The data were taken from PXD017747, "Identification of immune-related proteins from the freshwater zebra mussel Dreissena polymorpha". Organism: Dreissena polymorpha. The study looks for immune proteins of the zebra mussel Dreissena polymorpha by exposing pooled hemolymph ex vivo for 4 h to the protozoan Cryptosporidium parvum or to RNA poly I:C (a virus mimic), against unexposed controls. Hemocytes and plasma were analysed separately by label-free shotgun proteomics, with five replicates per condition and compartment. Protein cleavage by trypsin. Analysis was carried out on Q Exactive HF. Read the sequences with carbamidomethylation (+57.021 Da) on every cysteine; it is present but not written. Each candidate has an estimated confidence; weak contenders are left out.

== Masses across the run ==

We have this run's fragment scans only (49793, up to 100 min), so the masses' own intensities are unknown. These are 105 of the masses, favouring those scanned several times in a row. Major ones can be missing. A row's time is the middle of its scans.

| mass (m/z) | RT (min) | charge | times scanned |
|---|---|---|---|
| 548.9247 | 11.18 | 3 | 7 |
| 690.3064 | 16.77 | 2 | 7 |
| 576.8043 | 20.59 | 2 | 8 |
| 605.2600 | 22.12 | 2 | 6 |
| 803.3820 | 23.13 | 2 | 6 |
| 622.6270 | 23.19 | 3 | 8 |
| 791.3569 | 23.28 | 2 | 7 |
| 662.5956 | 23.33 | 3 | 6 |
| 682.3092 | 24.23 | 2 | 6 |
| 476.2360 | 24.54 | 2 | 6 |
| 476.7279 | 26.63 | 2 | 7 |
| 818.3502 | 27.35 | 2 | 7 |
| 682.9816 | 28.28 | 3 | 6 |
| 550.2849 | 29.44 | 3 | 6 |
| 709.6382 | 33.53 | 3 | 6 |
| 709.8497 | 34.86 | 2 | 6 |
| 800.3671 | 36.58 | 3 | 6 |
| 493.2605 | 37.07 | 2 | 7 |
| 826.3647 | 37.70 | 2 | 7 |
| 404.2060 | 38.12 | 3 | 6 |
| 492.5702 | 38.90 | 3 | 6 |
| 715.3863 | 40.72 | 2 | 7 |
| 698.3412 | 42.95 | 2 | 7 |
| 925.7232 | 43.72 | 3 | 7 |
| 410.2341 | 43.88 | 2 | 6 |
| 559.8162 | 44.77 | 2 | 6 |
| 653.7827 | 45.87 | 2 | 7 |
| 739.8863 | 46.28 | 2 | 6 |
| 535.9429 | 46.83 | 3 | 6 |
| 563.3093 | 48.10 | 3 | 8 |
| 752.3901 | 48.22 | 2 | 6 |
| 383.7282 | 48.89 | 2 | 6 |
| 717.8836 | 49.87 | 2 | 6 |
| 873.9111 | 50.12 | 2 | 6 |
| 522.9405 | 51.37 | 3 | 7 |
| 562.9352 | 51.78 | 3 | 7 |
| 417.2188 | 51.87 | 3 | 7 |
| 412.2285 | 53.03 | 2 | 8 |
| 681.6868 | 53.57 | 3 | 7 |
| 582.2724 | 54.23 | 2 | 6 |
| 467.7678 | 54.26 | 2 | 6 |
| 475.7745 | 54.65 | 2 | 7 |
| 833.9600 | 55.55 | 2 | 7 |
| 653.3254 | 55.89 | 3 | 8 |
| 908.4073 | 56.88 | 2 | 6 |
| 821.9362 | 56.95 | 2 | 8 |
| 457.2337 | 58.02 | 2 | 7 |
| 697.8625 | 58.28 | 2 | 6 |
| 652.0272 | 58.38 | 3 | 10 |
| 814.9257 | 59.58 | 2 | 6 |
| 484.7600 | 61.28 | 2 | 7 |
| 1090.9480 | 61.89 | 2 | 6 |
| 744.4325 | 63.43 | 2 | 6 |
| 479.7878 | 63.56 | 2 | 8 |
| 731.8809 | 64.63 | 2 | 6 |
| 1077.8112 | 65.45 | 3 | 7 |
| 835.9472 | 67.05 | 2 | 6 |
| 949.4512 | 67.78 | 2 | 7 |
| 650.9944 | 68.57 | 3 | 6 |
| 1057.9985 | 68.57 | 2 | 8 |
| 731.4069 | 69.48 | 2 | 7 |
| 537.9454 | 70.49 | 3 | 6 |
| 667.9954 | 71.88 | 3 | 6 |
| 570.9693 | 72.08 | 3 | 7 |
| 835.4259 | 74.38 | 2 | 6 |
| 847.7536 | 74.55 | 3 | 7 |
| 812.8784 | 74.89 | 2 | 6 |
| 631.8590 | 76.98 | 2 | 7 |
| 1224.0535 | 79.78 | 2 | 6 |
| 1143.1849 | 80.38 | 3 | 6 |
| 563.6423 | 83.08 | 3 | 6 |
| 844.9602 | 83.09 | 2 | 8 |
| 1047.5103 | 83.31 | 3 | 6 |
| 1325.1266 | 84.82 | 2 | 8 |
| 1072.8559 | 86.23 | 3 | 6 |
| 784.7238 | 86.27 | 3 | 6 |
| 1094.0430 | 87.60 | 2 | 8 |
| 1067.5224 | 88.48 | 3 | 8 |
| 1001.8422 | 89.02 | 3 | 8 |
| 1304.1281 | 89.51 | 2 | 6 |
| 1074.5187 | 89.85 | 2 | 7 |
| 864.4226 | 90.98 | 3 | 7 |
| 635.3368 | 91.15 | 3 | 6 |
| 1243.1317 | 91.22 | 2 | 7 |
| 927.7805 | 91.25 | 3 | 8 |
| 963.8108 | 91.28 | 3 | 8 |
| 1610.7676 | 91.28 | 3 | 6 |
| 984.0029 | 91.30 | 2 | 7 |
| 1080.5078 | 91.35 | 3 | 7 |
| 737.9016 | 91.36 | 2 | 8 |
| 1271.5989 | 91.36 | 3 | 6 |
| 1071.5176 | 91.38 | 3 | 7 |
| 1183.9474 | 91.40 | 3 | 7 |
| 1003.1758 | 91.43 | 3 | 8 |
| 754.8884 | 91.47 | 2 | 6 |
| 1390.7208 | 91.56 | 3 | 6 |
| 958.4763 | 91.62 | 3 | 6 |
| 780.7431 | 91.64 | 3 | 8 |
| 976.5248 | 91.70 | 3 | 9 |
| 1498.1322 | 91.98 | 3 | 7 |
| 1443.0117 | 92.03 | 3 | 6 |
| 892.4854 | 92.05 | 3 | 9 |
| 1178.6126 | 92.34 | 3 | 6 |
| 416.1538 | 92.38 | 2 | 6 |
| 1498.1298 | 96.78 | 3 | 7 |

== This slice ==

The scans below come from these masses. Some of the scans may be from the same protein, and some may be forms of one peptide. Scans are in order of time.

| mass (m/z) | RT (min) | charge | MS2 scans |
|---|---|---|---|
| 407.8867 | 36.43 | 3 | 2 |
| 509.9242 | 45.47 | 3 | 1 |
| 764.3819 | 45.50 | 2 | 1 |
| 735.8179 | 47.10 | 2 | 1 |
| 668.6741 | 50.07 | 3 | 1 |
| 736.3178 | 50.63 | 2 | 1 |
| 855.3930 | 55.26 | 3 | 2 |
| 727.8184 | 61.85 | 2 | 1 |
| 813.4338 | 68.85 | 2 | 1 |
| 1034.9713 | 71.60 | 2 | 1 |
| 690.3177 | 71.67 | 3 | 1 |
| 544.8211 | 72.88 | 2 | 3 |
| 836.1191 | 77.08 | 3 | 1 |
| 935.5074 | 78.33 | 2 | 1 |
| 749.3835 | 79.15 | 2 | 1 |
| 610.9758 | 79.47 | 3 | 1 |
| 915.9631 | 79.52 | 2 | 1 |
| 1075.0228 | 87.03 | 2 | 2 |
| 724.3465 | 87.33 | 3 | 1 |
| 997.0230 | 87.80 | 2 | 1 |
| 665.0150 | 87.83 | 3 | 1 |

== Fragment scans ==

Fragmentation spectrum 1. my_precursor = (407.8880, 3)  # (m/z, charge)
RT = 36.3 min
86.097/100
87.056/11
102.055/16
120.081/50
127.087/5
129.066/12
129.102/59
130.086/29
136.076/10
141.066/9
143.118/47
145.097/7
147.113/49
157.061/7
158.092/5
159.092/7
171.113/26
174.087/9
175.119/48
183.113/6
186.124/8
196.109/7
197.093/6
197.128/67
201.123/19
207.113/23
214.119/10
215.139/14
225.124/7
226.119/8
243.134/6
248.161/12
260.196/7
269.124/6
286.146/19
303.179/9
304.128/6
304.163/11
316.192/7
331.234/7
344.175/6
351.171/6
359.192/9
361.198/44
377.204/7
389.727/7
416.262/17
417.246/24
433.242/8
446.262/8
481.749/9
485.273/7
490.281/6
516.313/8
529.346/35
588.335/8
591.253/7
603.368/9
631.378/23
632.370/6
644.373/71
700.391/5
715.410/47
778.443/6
Putative peptide: ELNSFGKDAIK (prob. 99%)
From: Carboxylic ester hydrolase (DPMN_140270, A0A9D4G7A5)
Annotated peaks:
86.097: imm L/I
87.056: imm N
102.055: a1
120.081: imm F
129.102: y1-H2O
130.086: y1-NH3
147.113: y1
215.139: a2
225.124: b2-H2O
243.134: b2
260.196: y2
316.192: y6 2+
331.234: y3
389.727: y7 2+
433.242: y8 2+
446.262: y4
481.749: y9-NH3 2+
631.378: y6
778.443: y7

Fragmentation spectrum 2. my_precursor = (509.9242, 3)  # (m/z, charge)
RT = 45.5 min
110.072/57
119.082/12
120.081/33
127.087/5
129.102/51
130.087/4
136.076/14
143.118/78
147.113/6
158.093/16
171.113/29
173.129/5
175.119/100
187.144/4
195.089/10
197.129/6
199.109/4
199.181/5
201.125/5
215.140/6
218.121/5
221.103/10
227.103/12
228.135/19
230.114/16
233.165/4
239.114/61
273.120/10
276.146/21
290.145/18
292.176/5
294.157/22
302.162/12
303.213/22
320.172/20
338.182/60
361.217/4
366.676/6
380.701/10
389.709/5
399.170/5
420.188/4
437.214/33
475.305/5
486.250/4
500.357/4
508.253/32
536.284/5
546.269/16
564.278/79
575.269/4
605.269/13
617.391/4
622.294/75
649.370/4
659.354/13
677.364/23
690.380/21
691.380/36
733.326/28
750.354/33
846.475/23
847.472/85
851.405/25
Putative peptide: HTVPEITQNAFDR (prob. 99%)
From: Carboxylic ester hydrolase (DPMN_140270, A0A9D4G7A5)
Annotated peaks:
110.072: imm H
120.081: imm F
158.093: y1-NH3
173.129: internal TV-CO
175.119: y1
187.144: internal IT-CO
197.129: internal VP
199.109: internal PE-CO
201.125: internal TV
215.140: internal IT
218.121: b4 2+
221.103: b2-H2O
227.103: internal PE
230.114: internal TQ
239.114: b2
273.120: y2-NH3
290.145: y2
320.172: b3-H2O
338.182: b3
366.676: y6-H2O 2+
380.701: b7-H2O 2+
389.709: b7 2+
420.188: y3-NH3
437.214: y3
508.253: y4
536.284: a5
564.278: b5
605.269: y5-NH3
622.294: y5
649.370: a6
659.354: b6-H2O
677.364: b6
733.326: y6-NH3
750.354: y6
851.405: y7

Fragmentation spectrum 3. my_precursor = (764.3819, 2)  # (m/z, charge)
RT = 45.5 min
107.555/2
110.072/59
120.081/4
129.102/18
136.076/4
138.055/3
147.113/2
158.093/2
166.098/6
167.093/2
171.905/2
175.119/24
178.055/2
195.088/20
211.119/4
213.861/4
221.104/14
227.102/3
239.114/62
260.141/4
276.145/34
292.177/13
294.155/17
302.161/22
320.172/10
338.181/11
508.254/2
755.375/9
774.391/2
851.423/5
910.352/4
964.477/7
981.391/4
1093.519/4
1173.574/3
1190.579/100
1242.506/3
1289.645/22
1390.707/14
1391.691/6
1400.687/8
Same neutral mass as scan 2, in a different charge state and at about the same time. The peaks in common include scan 2's b2, b3, y1 and y4.
Putative peptide: HTVPEITQNAFDR (prob. 99%)
From: Carboxylic ester hydrolase (DPMN_140270, A0A9D4G7A5)
Annotated peaks:
110.072: imm H
120.081: imm F
158.093: y1-NH3
175.119: y1
211.119: a2
221.104: b2-H2O
227.102: internal PE
239.114: b2
320.172: b3-H2O
338.181: b3
508.254: y4
755.375: precursor-H2O 2+
964.477: y8
1093.519: y9
1190.579: y10
1289.645: y11
1390.707: y12

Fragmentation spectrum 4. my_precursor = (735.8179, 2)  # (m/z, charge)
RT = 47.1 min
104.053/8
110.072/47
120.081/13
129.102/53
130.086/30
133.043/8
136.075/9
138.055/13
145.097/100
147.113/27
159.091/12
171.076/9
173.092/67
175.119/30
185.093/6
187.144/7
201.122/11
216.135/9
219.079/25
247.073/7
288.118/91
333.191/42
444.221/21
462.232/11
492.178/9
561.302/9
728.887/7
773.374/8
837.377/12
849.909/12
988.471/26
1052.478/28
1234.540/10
Putative peptide: TADMSQM[+15.9949]EVEWK (prob. 99%)
From: Carboxylic ester hydrolase (DPMN_140270, A0A9D4G7A5)
Annotated peaks:
104.053: imm M
129.102: y1-H2O
130.086: y1-NH3
145.097: a2
147.113: y1
159.091: imm W
173.092: b2
219.079: internal MS
247.073: internal DM
288.118: b3
333.191: y2
444.221: y3-H2O
462.232: y3
492.178: internal SQM[+15.9949]E
561.302: y4
837.377: y6
988.471: y8-CH4SO
1052.478: y8
1234.540: y10-CH4SO

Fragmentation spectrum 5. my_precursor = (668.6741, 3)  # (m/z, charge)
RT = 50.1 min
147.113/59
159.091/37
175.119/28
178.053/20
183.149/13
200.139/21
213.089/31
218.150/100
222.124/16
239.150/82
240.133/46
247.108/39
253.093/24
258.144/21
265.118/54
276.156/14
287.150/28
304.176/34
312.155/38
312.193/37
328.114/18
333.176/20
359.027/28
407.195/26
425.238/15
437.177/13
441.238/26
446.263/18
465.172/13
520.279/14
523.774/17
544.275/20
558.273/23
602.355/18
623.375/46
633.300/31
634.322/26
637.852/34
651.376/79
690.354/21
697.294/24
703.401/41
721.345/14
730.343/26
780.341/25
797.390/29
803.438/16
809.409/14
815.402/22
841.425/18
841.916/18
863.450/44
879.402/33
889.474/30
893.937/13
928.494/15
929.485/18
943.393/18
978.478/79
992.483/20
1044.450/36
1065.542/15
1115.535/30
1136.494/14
Putative peptide: FRHPIPDDHWTGVLDAK (prob. 99%)
From: Carboxylic ester hydrolase (DPMN_140270, A0A9D4G7A5)
Annotated peaks:
147.113: y1
159.091: imm W
200.139: y2-H2O
213.089: internal PD
218.150: y2
240.133: internal TGV-H2O
253.093: internal DH
258.144: internal TGV
287.150: b2-NH3
304.176: b2
328.114: internal PDD
333.176: y3
441.238: b3
446.263: y4
465.172: internal PDDH
520.279: b4-H2O
558.273: b9 2+
602.355: y6
623.375: a5
651.376: b5
703.401: y7
721.345: b12-H2O 2+
730.343: b12 2+
841.916: y15-H2O 2+
863.450: b7
889.474: y8
893.937: b15 2+
978.478: b8
1115.535: b9
Likely also present: EYSCYNLMEK/2 at m/z 668.78, with y2 276.156, y3 407.195, y5 634.322, y6 797.390, y8 1044.450

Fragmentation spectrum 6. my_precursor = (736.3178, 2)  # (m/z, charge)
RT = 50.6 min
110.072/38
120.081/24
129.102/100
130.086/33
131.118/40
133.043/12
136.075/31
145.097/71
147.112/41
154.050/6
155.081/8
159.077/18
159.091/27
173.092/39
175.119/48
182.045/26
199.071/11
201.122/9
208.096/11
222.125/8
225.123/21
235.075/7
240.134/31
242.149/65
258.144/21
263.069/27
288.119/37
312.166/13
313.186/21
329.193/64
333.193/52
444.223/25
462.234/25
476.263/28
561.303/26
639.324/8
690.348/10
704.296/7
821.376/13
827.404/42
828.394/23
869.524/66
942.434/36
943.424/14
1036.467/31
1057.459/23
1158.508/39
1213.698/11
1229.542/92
Putative peptide: TADM[+15.9949]SQMEVEWK with an M+1 precursor (prob. 98%)
From: Carboxylic ester hydrolase (DPMN_140270, A0A9D4G7A5)
Annotated peaks:
129.102: y1-H2O
130.086: y1-NH3
145.097: a2
147.112: y1
155.081: b2-H2O
159.091: imm W
173.092: b2
288.119: b3
333.193: y2
444.223: y3-H2O
462.234: y3
561.303: y4
690.348: y5
821.376: y6
1036.467: y8

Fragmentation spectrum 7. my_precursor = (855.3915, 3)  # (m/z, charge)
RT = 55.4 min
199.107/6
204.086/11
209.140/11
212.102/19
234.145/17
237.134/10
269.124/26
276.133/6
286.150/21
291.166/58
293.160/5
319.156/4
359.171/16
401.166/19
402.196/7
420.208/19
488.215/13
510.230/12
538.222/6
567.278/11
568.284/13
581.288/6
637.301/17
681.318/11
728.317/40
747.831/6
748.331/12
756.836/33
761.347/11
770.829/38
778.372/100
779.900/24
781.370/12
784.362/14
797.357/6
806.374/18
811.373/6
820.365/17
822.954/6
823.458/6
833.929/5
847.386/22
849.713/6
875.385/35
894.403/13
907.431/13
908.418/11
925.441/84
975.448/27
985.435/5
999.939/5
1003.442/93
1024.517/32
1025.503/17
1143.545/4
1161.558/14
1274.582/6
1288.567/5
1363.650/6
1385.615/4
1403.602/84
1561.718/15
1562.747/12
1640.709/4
Putative peptide: ERPNACFQPTSDHVFPNFEGSK (prob. 99%)
From: Carboxylic ester hydrolase (DPMN_140270, A0A9D4G7A5)
Annotated peaks:
199.107: internal PT
209.140: internal HV-CO
212.102: internal PN
234.145: y2
237.134: internal HV
269.124: b2-NH3
276.133: b5-NH3 2+
286.150: b2
291.166: y3
359.171: internal FPN
401.166: internal PTSD
402.196: y4-H2O
420.208: y4
488.215: internal PNFE
538.222: internal PTSDH
567.278: y5
568.284: b5
581.288: y10 2+
681.318: y6
728.317: b6
761.347: y7-NH3
770.829: b13 2+
778.372: y7
781.370: y14 2+
811.373: b14-H2O 2+
820.365: b14 2+
847.386: a7
849.713: precursor-NH3 3+
875.385: b7
907.431: y8-H2O
908.418: y8-NH3
925.441: y8
975.448: a8
985.435: b8-H2O
1003.442: b8
1024.517: y9
1143.545: y10-H2O
1161.558: y10
1288.567: b11
1403.602: b12
1561.718: y14

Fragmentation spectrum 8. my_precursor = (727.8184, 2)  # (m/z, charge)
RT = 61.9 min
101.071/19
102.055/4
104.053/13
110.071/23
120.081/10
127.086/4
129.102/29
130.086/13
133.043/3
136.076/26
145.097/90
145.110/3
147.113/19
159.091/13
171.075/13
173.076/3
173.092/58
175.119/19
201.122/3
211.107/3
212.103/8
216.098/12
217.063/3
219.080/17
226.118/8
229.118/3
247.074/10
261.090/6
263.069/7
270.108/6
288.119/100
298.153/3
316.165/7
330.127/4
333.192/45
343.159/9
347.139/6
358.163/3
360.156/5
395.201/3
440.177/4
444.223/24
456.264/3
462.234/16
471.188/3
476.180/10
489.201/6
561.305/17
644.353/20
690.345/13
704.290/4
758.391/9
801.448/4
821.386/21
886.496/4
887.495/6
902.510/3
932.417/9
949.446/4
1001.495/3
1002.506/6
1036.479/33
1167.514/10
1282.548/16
Compared with scan 4, the neutral mass is about 16.00 Da lighter. Shared peaks include that scan's b2, b3, y1, y2, y3 and y4. Shifted by that mass: scan 4's y6 to 821.386, y8 to 1036.479.
Putative peptide: TADMSQMEVEWK (prob. 99%)
From: Carboxylic ester hydrolase (DPMN_140270, A0A9D4G7A5)
Annotated peaks:
101.071: imm Q
102.055: imm E
104.053: imm M
129.102: y1-H2O
130.086: y1-NH3
145.097: a2
147.113: y1
159.091: imm W
173.092: b2
201.122: internal EV-CO
211.107: internal EV-H2O
216.098: internal SQ
219.080: internal MS
229.118: internal EV
247.074: internal DM
261.090: internal ME
270.108: b3-H2O
288.119: b3
316.165: y2-NH3
333.192: y2
347.139: internal MSQ
358.163: internal EVE
360.156: internal MEV
444.223: y3-H2O
462.234: y3
476.180: internal SQME
489.201: internal MEVE
561.305: y4
690.345: y5
821.386: y6
932.417: y7-NH3
949.446: y7
1036.479: y8
1167.514: y9
1282.548: y10

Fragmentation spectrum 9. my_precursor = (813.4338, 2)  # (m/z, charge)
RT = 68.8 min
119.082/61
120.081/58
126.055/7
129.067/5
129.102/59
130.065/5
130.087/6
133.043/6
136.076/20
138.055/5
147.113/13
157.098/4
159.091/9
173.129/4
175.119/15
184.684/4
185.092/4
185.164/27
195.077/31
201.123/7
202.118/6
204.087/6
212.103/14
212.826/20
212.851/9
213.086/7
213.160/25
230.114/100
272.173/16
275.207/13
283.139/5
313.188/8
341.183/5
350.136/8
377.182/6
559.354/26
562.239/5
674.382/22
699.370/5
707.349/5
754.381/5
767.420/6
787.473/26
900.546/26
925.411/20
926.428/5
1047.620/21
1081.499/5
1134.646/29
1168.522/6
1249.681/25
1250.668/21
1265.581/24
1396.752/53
Putative peptide: TQFDSFLLDNGLKK (prob. 99%)
From: Carboxylic ester hydrolase (DPMN_140270, A0A9D4G7A5)
Annotated peaks:
120.081: imm F
129.102: y1-H2O
130.087: y1-NH3
147.113: y1
202.118: a2
212.103: b2-H2O
213.086: b2-NH3
230.114: b2
275.207: y2
350.136: internal FDS
377.182: b3
559.354: y5
674.382: y6
787.473: y7
900.546: y8
1047.620: y9
1134.646: y10
1249.681: y11
1396.752: y12

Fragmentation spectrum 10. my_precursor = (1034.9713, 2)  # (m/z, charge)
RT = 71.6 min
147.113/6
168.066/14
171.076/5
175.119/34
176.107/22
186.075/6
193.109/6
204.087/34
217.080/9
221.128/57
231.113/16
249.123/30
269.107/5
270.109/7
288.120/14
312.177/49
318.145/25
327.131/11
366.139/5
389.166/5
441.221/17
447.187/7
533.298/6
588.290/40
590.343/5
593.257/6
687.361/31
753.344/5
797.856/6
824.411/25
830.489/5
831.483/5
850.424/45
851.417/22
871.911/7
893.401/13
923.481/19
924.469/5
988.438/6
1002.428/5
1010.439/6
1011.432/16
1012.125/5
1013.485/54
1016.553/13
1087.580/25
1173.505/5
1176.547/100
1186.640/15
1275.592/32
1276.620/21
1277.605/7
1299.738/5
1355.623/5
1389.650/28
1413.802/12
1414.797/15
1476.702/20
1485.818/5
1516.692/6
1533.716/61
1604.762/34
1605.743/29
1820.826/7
Putative peptide: FTSEAGSNVYYYVFEHR (prob. 99%)
From: Carboxylic ester hydrolase (DPMN_140270, A0A9D4G7A5)
Annotated peaks:
175.119: y1
217.080: internal SE
221.128: a2
231.113: b2-H2O
249.123: b2
270.109: internal SEA-H2O
288.120: internal SEA
312.177: y2
318.145: b3-H2O
389.166: internal TSEA
441.221: y3
447.187: b4-H2O
588.290: y4
593.257: b6
687.361: y5
850.424: y6
893.401: b9
1013.485: y7
1176.547: y8
1389.650: y10
1476.702: y11
1516.692: y12-NH3
1533.716: y12
1604.762: y13
1820.826: y15

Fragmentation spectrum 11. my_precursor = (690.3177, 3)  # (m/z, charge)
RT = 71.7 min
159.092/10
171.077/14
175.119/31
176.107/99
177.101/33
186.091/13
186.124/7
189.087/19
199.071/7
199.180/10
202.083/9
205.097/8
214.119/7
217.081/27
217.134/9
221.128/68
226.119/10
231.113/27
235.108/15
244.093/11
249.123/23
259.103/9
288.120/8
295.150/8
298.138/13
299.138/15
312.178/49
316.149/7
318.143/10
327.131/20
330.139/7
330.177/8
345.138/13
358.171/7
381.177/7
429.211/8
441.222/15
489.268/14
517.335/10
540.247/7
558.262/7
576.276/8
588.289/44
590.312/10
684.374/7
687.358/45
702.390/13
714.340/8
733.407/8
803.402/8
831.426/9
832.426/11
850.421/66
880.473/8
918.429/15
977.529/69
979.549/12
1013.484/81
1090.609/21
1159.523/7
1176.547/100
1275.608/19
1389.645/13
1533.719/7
The same neutral mass as scan 10, at another charge and at about the same time. The peaks in common include that scan's y2, y3, y4, y5, y6, y7, y8 and y12.
Putative peptide: FTSEAGSNVYYYVFEHR (prob. 99%)
From: Carboxylic ester hydrolase (DPMN_140270, A0A9D4G7A5)
Annotated peaks:
171.077: internal TS-H2O
175.119: y1
186.124: internal NV-CO
189.087: internal TS
199.071: internal SE-H2O
202.083: internal SN
214.119: internal NV
217.081: internal SE
221.128: a2
231.113: b2-H2O
249.123: b2
259.103: internal GSN
288.120: internal SEA
295.150: y2-NH3
312.178: y2
318.143: b3-H2O
330.139: internal AGSN
345.138: internal SEAG
358.171: internal GSNV
441.222: y3
540.247: internal NVYY
588.289: y4
687.358: y5
850.421: y6
1013.484: y7
1159.523: y8-NH3
1176.547: y8
1275.608: y9
1533.719: y12

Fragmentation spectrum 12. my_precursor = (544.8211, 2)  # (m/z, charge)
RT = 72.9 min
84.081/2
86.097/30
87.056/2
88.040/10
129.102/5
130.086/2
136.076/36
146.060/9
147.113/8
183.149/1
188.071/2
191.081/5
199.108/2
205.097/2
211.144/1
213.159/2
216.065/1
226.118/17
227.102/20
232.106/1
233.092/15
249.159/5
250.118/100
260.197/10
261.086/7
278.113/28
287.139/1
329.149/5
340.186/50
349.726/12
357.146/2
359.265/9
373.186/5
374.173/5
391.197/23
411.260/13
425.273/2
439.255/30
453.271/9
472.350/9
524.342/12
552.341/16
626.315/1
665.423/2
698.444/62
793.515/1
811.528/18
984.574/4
Putative peptide: NYLPELVLK (prob. 99%)
From: Carboxylic ester hydrolase (DPMN_140270, A0A9D4G7A5)
Annotated peaks:
84.081: imm K-NH3
86.097: imm L/I
87.056: a1
129.102: y1-H2O
130.086: y1-NH3
136.076: imm Y
147.113: y1
183.149: internal LP-CO
199.108: internal PE-CO
211.144: internal LP
213.159: internal LV
227.102: internal PE
250.118: a2
260.197: y2
261.086: b2-NH3
278.113: b2
340.186: internal LPE
349.726: y6 2+
359.265: y3
373.186: b3-H2O
374.173: b3-NH3
391.197: b3
439.255: internal PELV
453.271: internal LPEL
472.350: y4
552.341: internal PELVL
698.444: y6
793.515: y7-H2O
811.528: y7

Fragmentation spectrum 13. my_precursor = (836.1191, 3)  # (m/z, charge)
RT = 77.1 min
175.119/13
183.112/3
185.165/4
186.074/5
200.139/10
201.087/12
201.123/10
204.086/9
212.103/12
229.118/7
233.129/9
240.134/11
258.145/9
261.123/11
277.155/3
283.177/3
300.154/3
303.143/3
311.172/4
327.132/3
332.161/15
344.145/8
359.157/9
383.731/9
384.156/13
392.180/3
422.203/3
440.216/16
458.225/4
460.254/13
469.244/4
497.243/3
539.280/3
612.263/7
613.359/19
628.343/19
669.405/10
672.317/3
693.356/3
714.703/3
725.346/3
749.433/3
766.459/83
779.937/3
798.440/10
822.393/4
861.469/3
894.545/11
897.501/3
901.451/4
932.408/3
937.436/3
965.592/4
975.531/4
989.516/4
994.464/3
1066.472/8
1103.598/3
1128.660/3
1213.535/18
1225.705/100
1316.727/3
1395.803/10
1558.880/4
Putative peptide: VGTAEVDIYYGIPYAKPPLGNLR (prob. 99%)
From: a variant or close relative of Carboxylic ester hydrolase (DPMN_140270, A0A9D4G7A5)
Annotated peaks:
175.119: y1
200.139: internal AK
201.087: internal AE
201.123: internal EV-CO
229.118: internal EV
233.129: internal PY-CO
240.134: b3-H2O
258.145: b3
261.123: internal PY
277.155: internal IY
300.154: internal AEV
311.172: b4-H2O
327.132: internal YY
332.161: internal PYA
344.145: internal EVD
359.157: internal GTAE
383.731: y7 2+
384.156: internal YYG
392.180: internal DIY
440.216: b5-H2O
458.225: b5
460.254: internal PYAK
497.243: internal IYYG
539.280: b6-H2O
613.359: y11 2+
669.405: y6
672.317: b7
749.433: y7-NH3
766.459: y7
779.937: y14 2+
861.469: y15 2+
894.545: y8
965.592: y9
975.531: y17 2+
1128.660: y10
1225.705: y11
1395.803: y13
1558.880: y14

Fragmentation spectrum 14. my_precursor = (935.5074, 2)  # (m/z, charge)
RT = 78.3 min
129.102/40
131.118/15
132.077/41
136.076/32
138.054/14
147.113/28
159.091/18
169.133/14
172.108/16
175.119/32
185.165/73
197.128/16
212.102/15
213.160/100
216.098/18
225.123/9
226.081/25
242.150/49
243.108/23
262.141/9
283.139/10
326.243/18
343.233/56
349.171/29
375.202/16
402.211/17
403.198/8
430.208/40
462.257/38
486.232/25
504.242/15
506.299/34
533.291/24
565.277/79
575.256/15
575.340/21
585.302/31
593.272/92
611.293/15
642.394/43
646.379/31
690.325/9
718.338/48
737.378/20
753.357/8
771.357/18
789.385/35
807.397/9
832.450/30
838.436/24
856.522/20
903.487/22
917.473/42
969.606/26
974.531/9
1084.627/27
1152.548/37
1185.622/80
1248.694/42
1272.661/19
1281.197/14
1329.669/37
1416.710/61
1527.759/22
Putative peptide: VILQSGSPNAAWAILSDK (prob. 99%)
From: Carboxylic ester hydrolase (DPMN_140270, A0A9D4G7A5)
Annotated peaks:
129.102: y1-H2O
147.113: y1
159.091: imm W
185.165: a2
213.160: b2
262.141: y2
283.139: internal PNA
326.243: b3
349.171: y3
462.257: y4
575.340: y5
611.293: internal PNAAWA
646.379: y6
832.450: y7
903.487: y8
974.531: y9
1185.622: y11
1272.661: y12
1329.669: y13
1416.710: y14
1527.759: y15-NH3

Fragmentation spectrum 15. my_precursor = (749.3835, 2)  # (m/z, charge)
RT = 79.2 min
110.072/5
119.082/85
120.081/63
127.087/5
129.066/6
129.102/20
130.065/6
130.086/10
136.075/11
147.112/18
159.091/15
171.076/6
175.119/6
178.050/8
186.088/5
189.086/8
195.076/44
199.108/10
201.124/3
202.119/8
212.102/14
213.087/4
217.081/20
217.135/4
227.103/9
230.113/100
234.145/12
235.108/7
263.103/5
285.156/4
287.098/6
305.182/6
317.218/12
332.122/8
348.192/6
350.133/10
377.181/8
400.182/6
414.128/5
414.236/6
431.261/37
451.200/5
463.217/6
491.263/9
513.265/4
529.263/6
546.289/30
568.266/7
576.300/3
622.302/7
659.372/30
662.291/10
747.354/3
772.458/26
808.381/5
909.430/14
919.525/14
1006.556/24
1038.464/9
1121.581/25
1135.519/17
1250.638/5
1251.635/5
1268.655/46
Against scan 9, this peptide measures about 128.10 Da lighter. Shared peaks include that scan's b2, b3 and y1. Moved by the same mass: that scan's y5 to 431.261 (y4 here), y6 to 546.289 (y5 here), y7 to 659.372 (y6 here), y8 to 772.458 (y7 here), y9 to 919.525 (y8 here).
Putative peptide: TQFDSFLLDNGLK (prob. 99%)
From: Carboxylic ester hydrolase (DPMN_140270, A0A9D4G7A5)
Annotated peaks:
120.081: imm F
129.102: y1-H2O
130.086: y1-NH3
147.112: y1
202.119: a2
212.102: b2-H2O
213.087: b2-NH3
230.113: b2
235.108: internal SF
263.103: internal FD
285.156: internal NGL
287.098: internal DNG
317.218: y3
332.122: internal FDS-H2O
348.192: internal SFL
350.133: internal FDS
377.181: b3
400.182: internal LDNG
414.236: y4-NH3
431.261: y4
463.217: internal DSFL
529.263: y5-NH3
546.289: y5
659.372: y6
772.458: y7
919.525: y8
1006.556: y9
1121.581: y10
1250.638: y11-H2O
1251.635: y11-NH3
1268.655: y11

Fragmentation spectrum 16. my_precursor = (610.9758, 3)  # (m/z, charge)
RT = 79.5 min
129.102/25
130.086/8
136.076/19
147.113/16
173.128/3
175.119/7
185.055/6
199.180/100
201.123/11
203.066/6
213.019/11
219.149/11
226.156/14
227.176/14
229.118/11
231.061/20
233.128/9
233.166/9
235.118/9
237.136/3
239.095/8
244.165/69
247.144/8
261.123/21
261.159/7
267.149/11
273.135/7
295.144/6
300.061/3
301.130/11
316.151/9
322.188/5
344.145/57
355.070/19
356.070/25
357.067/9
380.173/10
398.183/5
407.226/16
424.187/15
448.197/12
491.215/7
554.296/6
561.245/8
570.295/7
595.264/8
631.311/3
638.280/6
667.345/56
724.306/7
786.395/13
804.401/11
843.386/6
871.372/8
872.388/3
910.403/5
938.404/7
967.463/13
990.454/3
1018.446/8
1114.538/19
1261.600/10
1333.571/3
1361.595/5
Putative peptide: LIDDLFFYHPYYPK (prob. 99%)
From: Carboxylic ester hydrolase (DPMN_140270, A0A9D4G7A5)
Annotated peaks:
129.102: y1-H2O
130.086: y1-NH3
136.076: imm Y
147.113: y1
199.180: a2
201.123: internal ID-CO
203.066: internal DD-CO
226.156: y2-H2O
227.176: b2
229.118: internal ID
231.061: internal DD
233.128: internal PY-CO
233.166: internal LF-CO
235.118: internal HP
244.165: y2
261.123: internal PY
261.159: internal LF
267.149: internal FF-CO
273.135: internal YH-CO
295.144: internal FF
301.130: internal YH
344.145: internal IDD
398.183: internal YHP
407.226: y3
424.187: internal PYY
448.197: internal FYH
491.215: internal DDLF
561.245: internal YHPY
570.295: y4
595.264: internal FFYH
631.311: b10 2+
667.345: y5
804.401: y6
967.463: y7
1114.538: y8
1261.600: y9

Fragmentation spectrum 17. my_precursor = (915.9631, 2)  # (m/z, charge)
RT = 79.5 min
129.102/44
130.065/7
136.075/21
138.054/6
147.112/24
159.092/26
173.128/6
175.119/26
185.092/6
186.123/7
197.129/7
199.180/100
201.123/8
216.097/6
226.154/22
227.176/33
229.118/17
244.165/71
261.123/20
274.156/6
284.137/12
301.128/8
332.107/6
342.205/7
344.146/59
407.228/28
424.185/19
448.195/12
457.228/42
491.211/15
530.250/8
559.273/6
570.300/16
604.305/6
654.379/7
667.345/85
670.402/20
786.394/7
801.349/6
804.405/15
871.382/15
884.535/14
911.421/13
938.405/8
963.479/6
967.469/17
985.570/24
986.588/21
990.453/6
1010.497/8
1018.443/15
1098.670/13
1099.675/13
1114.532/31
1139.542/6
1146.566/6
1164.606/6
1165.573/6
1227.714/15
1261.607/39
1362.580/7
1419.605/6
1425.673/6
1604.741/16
Same neutral mass as scan 16, at another charge and at about the same time. The peaks in common include scan 16's y1, y2, y3, y4, y5, y6, y7 and y8.
Putative peptide: LIDDLFFYHPYYPK (prob. 99%)
From: Carboxylic ester hydrolase (DPMN_140270, A0A9D4G7A5)
Annotated peaks:
129.102: y1-H2O
136.075: imm Y
147.112: y1
199.180: a2
201.123: internal ID-CO
226.154: y2-H2O
227.176: b2
229.118: internal ID
244.165: y2
261.123: internal PY
301.128: internal YH
342.205: b3
344.146: internal IDD
407.228: y3
424.185: internal PYY
448.195: internal FYH
457.228: b4
491.211: internal DDLF
570.300: y4
667.345: y5
804.405: y6
967.469: y7
1114.532: y8
1146.566: b9-H2O
1261.607: b10
1604.741: y12

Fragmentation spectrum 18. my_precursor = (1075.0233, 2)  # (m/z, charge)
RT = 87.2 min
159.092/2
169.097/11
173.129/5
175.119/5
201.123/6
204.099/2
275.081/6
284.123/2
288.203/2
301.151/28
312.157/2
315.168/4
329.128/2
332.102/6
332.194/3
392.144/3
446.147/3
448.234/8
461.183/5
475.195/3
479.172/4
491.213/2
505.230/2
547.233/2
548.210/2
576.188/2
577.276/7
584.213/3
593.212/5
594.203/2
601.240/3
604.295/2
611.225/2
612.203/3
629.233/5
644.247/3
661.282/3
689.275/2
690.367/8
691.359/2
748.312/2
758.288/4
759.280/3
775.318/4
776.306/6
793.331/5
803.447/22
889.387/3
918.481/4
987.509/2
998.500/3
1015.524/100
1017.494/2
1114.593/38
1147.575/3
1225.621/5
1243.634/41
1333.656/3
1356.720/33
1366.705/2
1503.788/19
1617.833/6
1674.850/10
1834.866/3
Putative peptide: SLNCGNFLEVPDIIECLR (prob. 99%)
From: Carboxylic ester hydrolase (DPMN_140270, A0A9D4G7A5)
Annotated peaks:
173.129: a2
175.119: y1
201.123: b2
275.081: internal NC
288.203: y2
312.157: internal VPD
315.168: b3
332.102: internal NCG
446.147: internal NCGN
448.234: y3
475.195: b4
479.172: internal CGNF
577.276: y4
629.233: b6-NH3
690.367: y5
775.318: b7-H2O
776.306: b7-NH3
793.331: b7
803.447: y6
889.387: b8-NH3
918.481: y7
998.500: y8-NH3
1015.524: y8
1114.593: y9
1225.621: y10-H2O
1243.634: y10
1356.720: y11
1503.788: y12
1617.833: y13
1674.850: y14
1834.866: y15

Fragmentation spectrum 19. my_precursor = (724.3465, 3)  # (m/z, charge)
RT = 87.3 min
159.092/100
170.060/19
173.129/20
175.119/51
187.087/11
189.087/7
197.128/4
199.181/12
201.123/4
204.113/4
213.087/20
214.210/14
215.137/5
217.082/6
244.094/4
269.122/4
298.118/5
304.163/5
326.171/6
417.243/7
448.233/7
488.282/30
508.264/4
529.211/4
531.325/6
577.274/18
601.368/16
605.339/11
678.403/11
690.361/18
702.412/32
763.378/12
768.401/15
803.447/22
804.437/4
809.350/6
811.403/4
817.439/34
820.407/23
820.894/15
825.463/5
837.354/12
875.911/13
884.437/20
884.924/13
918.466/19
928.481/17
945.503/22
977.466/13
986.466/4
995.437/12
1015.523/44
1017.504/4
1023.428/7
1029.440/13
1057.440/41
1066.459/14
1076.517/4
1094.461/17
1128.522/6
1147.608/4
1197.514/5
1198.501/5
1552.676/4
Relative to scan 18, this peptide measures about 21.99 Da heavier. Shared peaks include that scan's b2, y1, y3, y4, y5, y6, y7 and y8.
Putative peptide: SLNCGNFLEVPDIIECLR with a sodium ion in place of a proton (+21.982 Da); the site is not settled (prob. 90%)
From: Carboxylic ester hydrolase (DPMN_140270, A0A9D4G7A5)
Annotated peaks:
173.129: a2
175.119: y1
201.123: b2
326.171: internal PDI
448.233: y3
508.264: y8 2+
577.274: y4
690.361: y5
763.378: y12 2+
803.447: y6
811.403: y13-H2O 2+
820.407: y13 2+
918.466: y7
1015.523: y8
1029.440: a9
1057.440: b9

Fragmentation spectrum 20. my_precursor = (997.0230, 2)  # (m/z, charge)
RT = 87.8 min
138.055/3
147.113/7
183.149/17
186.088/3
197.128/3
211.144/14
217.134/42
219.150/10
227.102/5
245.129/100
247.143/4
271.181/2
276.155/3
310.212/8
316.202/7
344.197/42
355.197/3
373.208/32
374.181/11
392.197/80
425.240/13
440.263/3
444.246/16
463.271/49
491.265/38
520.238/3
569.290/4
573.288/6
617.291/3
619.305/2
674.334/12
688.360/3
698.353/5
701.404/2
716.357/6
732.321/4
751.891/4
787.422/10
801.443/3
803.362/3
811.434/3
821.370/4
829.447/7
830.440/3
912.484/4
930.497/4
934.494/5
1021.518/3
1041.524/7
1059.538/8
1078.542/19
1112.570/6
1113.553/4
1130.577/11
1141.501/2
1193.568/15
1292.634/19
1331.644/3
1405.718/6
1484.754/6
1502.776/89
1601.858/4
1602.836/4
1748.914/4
Putative peptide: FPFVPIVDGSFLTEAPEK (prob. 99%)
From: Carboxylic ester hydrolase (DPMN_140270, A0A9D4G7A5)
Annotated peaks:
147.113: y1
183.149: internal PI-CO
197.128: internal VP
211.144: internal PI
217.134: a2
219.150: internal FV-CO
227.102: internal PE
245.129: b2
247.143: internal FV
276.155: y2
310.212: internal VPI
344.197: internal PFV
355.197: y3-H2O
373.208: y3
392.197: b3
425.240: internal PIVD
444.246: y4
463.271: a4
491.265: b4
569.290: internal PIVDGS
573.288: y5
674.334: y6
701.404: b6
751.891: y14 2+
787.422: y7
934.494: y8
1021.518: y9
1078.542: y10
1193.568: y11
1292.634: y12
1405.718: y13
1484.754: y14-H2O
1502.776: y14
1601.858: y15
1602.836: b15-H2O
1748.914: y16

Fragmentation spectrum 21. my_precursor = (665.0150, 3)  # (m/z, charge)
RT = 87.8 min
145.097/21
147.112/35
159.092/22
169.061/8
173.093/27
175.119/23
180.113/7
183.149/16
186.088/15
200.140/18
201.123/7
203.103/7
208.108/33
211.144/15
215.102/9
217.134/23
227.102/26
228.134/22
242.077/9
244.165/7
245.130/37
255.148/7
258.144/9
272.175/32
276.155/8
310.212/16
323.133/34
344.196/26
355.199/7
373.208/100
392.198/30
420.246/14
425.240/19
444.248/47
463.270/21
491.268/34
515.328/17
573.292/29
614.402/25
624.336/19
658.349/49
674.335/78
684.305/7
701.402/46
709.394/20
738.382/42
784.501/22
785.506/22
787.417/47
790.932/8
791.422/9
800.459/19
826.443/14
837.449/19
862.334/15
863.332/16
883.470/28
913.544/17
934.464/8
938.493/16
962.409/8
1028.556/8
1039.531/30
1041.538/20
The same neutral mass as scan 20, at another charge and at about the same time. The peaks in common include that scan's b6, y1, y2, y3, y4, y5, y6 and y7.
Putative peptide: FPFVPIVDGSFLTEAPEK (prob. 99%)
From: Carboxylic ester hydrolase (DPMN_140270, A0A9D4G7A5)
Annotated peaks:
147.112: y1
217.134: a2
245.130: b2
258.144: y2-H2O
276.155: y2
310.212: internal VPI
344.196: internal PFV
355.199: y3-H2O
373.208: y3
392.198: b3
425.240: internal PIVD
444.248: y4
463.270: a4
491.268: b4
573.292: y5
674.335: y6
701.402: b6
787.417: y7
800.459: b7
1041.538: b10-H2O
Likely also present: TALNIESLITTVNGFSSVK/3 at m/z 665.37, with b2 173.093, y4 420.246, y6 624.336, y7 738.382, y8 837.449, y9 938.493

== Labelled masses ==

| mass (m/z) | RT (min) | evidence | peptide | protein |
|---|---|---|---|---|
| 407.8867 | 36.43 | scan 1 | ELNSFGKDAIK | Carboxylic ester hydrolase (A0A9D4G7A5) |
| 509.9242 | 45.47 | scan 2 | HTVPEITQNAFDR | Carboxylic ester hydrolase (A0A9D4G7A5) |
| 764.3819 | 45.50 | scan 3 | HTVPEITQNAFDR | Carboxylic ester hydrolase (A0A9D4G7A5) |
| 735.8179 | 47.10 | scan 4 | TADMSQM[+15.9949]EVEWK | Carboxylic ester hydrolase (A0A9D4G7A5) |
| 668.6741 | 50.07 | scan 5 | FRHPIPDDHWTGVLDAK | Carboxylic ester hydrolase (A0A9D4G7A5) |
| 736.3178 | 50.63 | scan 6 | TADM[+15.9949]SQMEVEWK with an M+1 precursor | Carboxylic ester hydrolase (A0A9D4G7A5) |
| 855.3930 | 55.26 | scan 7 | ERPNACFQPTSDHVFPNFEGSK | Carboxylic ester hydrolase (A0A9D4G7A5) |
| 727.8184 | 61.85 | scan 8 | TADMSQMEVEWK | Carboxylic ester hydrolase (A0A9D4G7A5) |
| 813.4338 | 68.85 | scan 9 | TQFDSFLLDNGLKK | Carboxylic ester hydrolase (A0A9D4G7A5) |
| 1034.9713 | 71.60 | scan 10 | FTSEAGSNVYYYVFEHR | Carboxylic ester hydrolase (A0A9D4G7A5) |
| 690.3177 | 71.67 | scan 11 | FTSEAGSNVYYYVFEHR | Carboxylic ester hydrolase (A0A9D4G7A5) |
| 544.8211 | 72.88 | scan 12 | NYLPELVLK | Carboxylic ester hydrolase (A0A9D4G7A5) |
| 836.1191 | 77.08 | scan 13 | VGTAEVDIYYGIPYAKPPLGNLR | a variant or close relative of Carboxylic ester hydrolase (A0A9D4G7A5) |
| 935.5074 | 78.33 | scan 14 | VILQSGSPNAAWAILSDK | Carboxylic ester hydrolase (A0A9D4G7A5) |
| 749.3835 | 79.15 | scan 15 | TQFDSFLLDNGLK | Carboxylic ester hydrolase (A0A9D4G7A5) |
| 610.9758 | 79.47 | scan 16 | LIDDLFFYHPYYPK | Carboxylic ester hydrolase (A0A9D4G7A5) |
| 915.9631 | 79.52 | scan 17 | LIDDLFFYHPYYPK | Carboxylic ester hydrolase (A0A9D4G7A5) |
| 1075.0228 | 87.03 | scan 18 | SLNCGNFLEVPDIIECLR | Carboxylic ester hydrolase (A0A9D4G7A5) |
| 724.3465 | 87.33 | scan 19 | SLNCGNFLEVPDIIECLR with a sodium ion in place of a proton (+21.982 Da); the site is not settled | Carboxylic ester hydrolase (A0A9D4G7A5) |
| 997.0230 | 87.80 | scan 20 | FPFVPIVDGSFLTEAPEK | Carboxylic ester hydrolase (A0A9D4G7A5) |
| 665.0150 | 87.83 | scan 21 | FPFVPIVDGSFLTEAPEK | Carboxylic ester hydrolase (A0A9D4G7A5) |

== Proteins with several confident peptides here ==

- Scans 1, 2, 3, 4, 5, 6, 7, 8, 9, 10, 11, 12, 13, 14, 15, 16, 17, 18, 19, 20 and 21: 14 peptides of Carboxylic ester hydrolase (DPMN_140270, A0A9D4G7A5) or of its close relatives.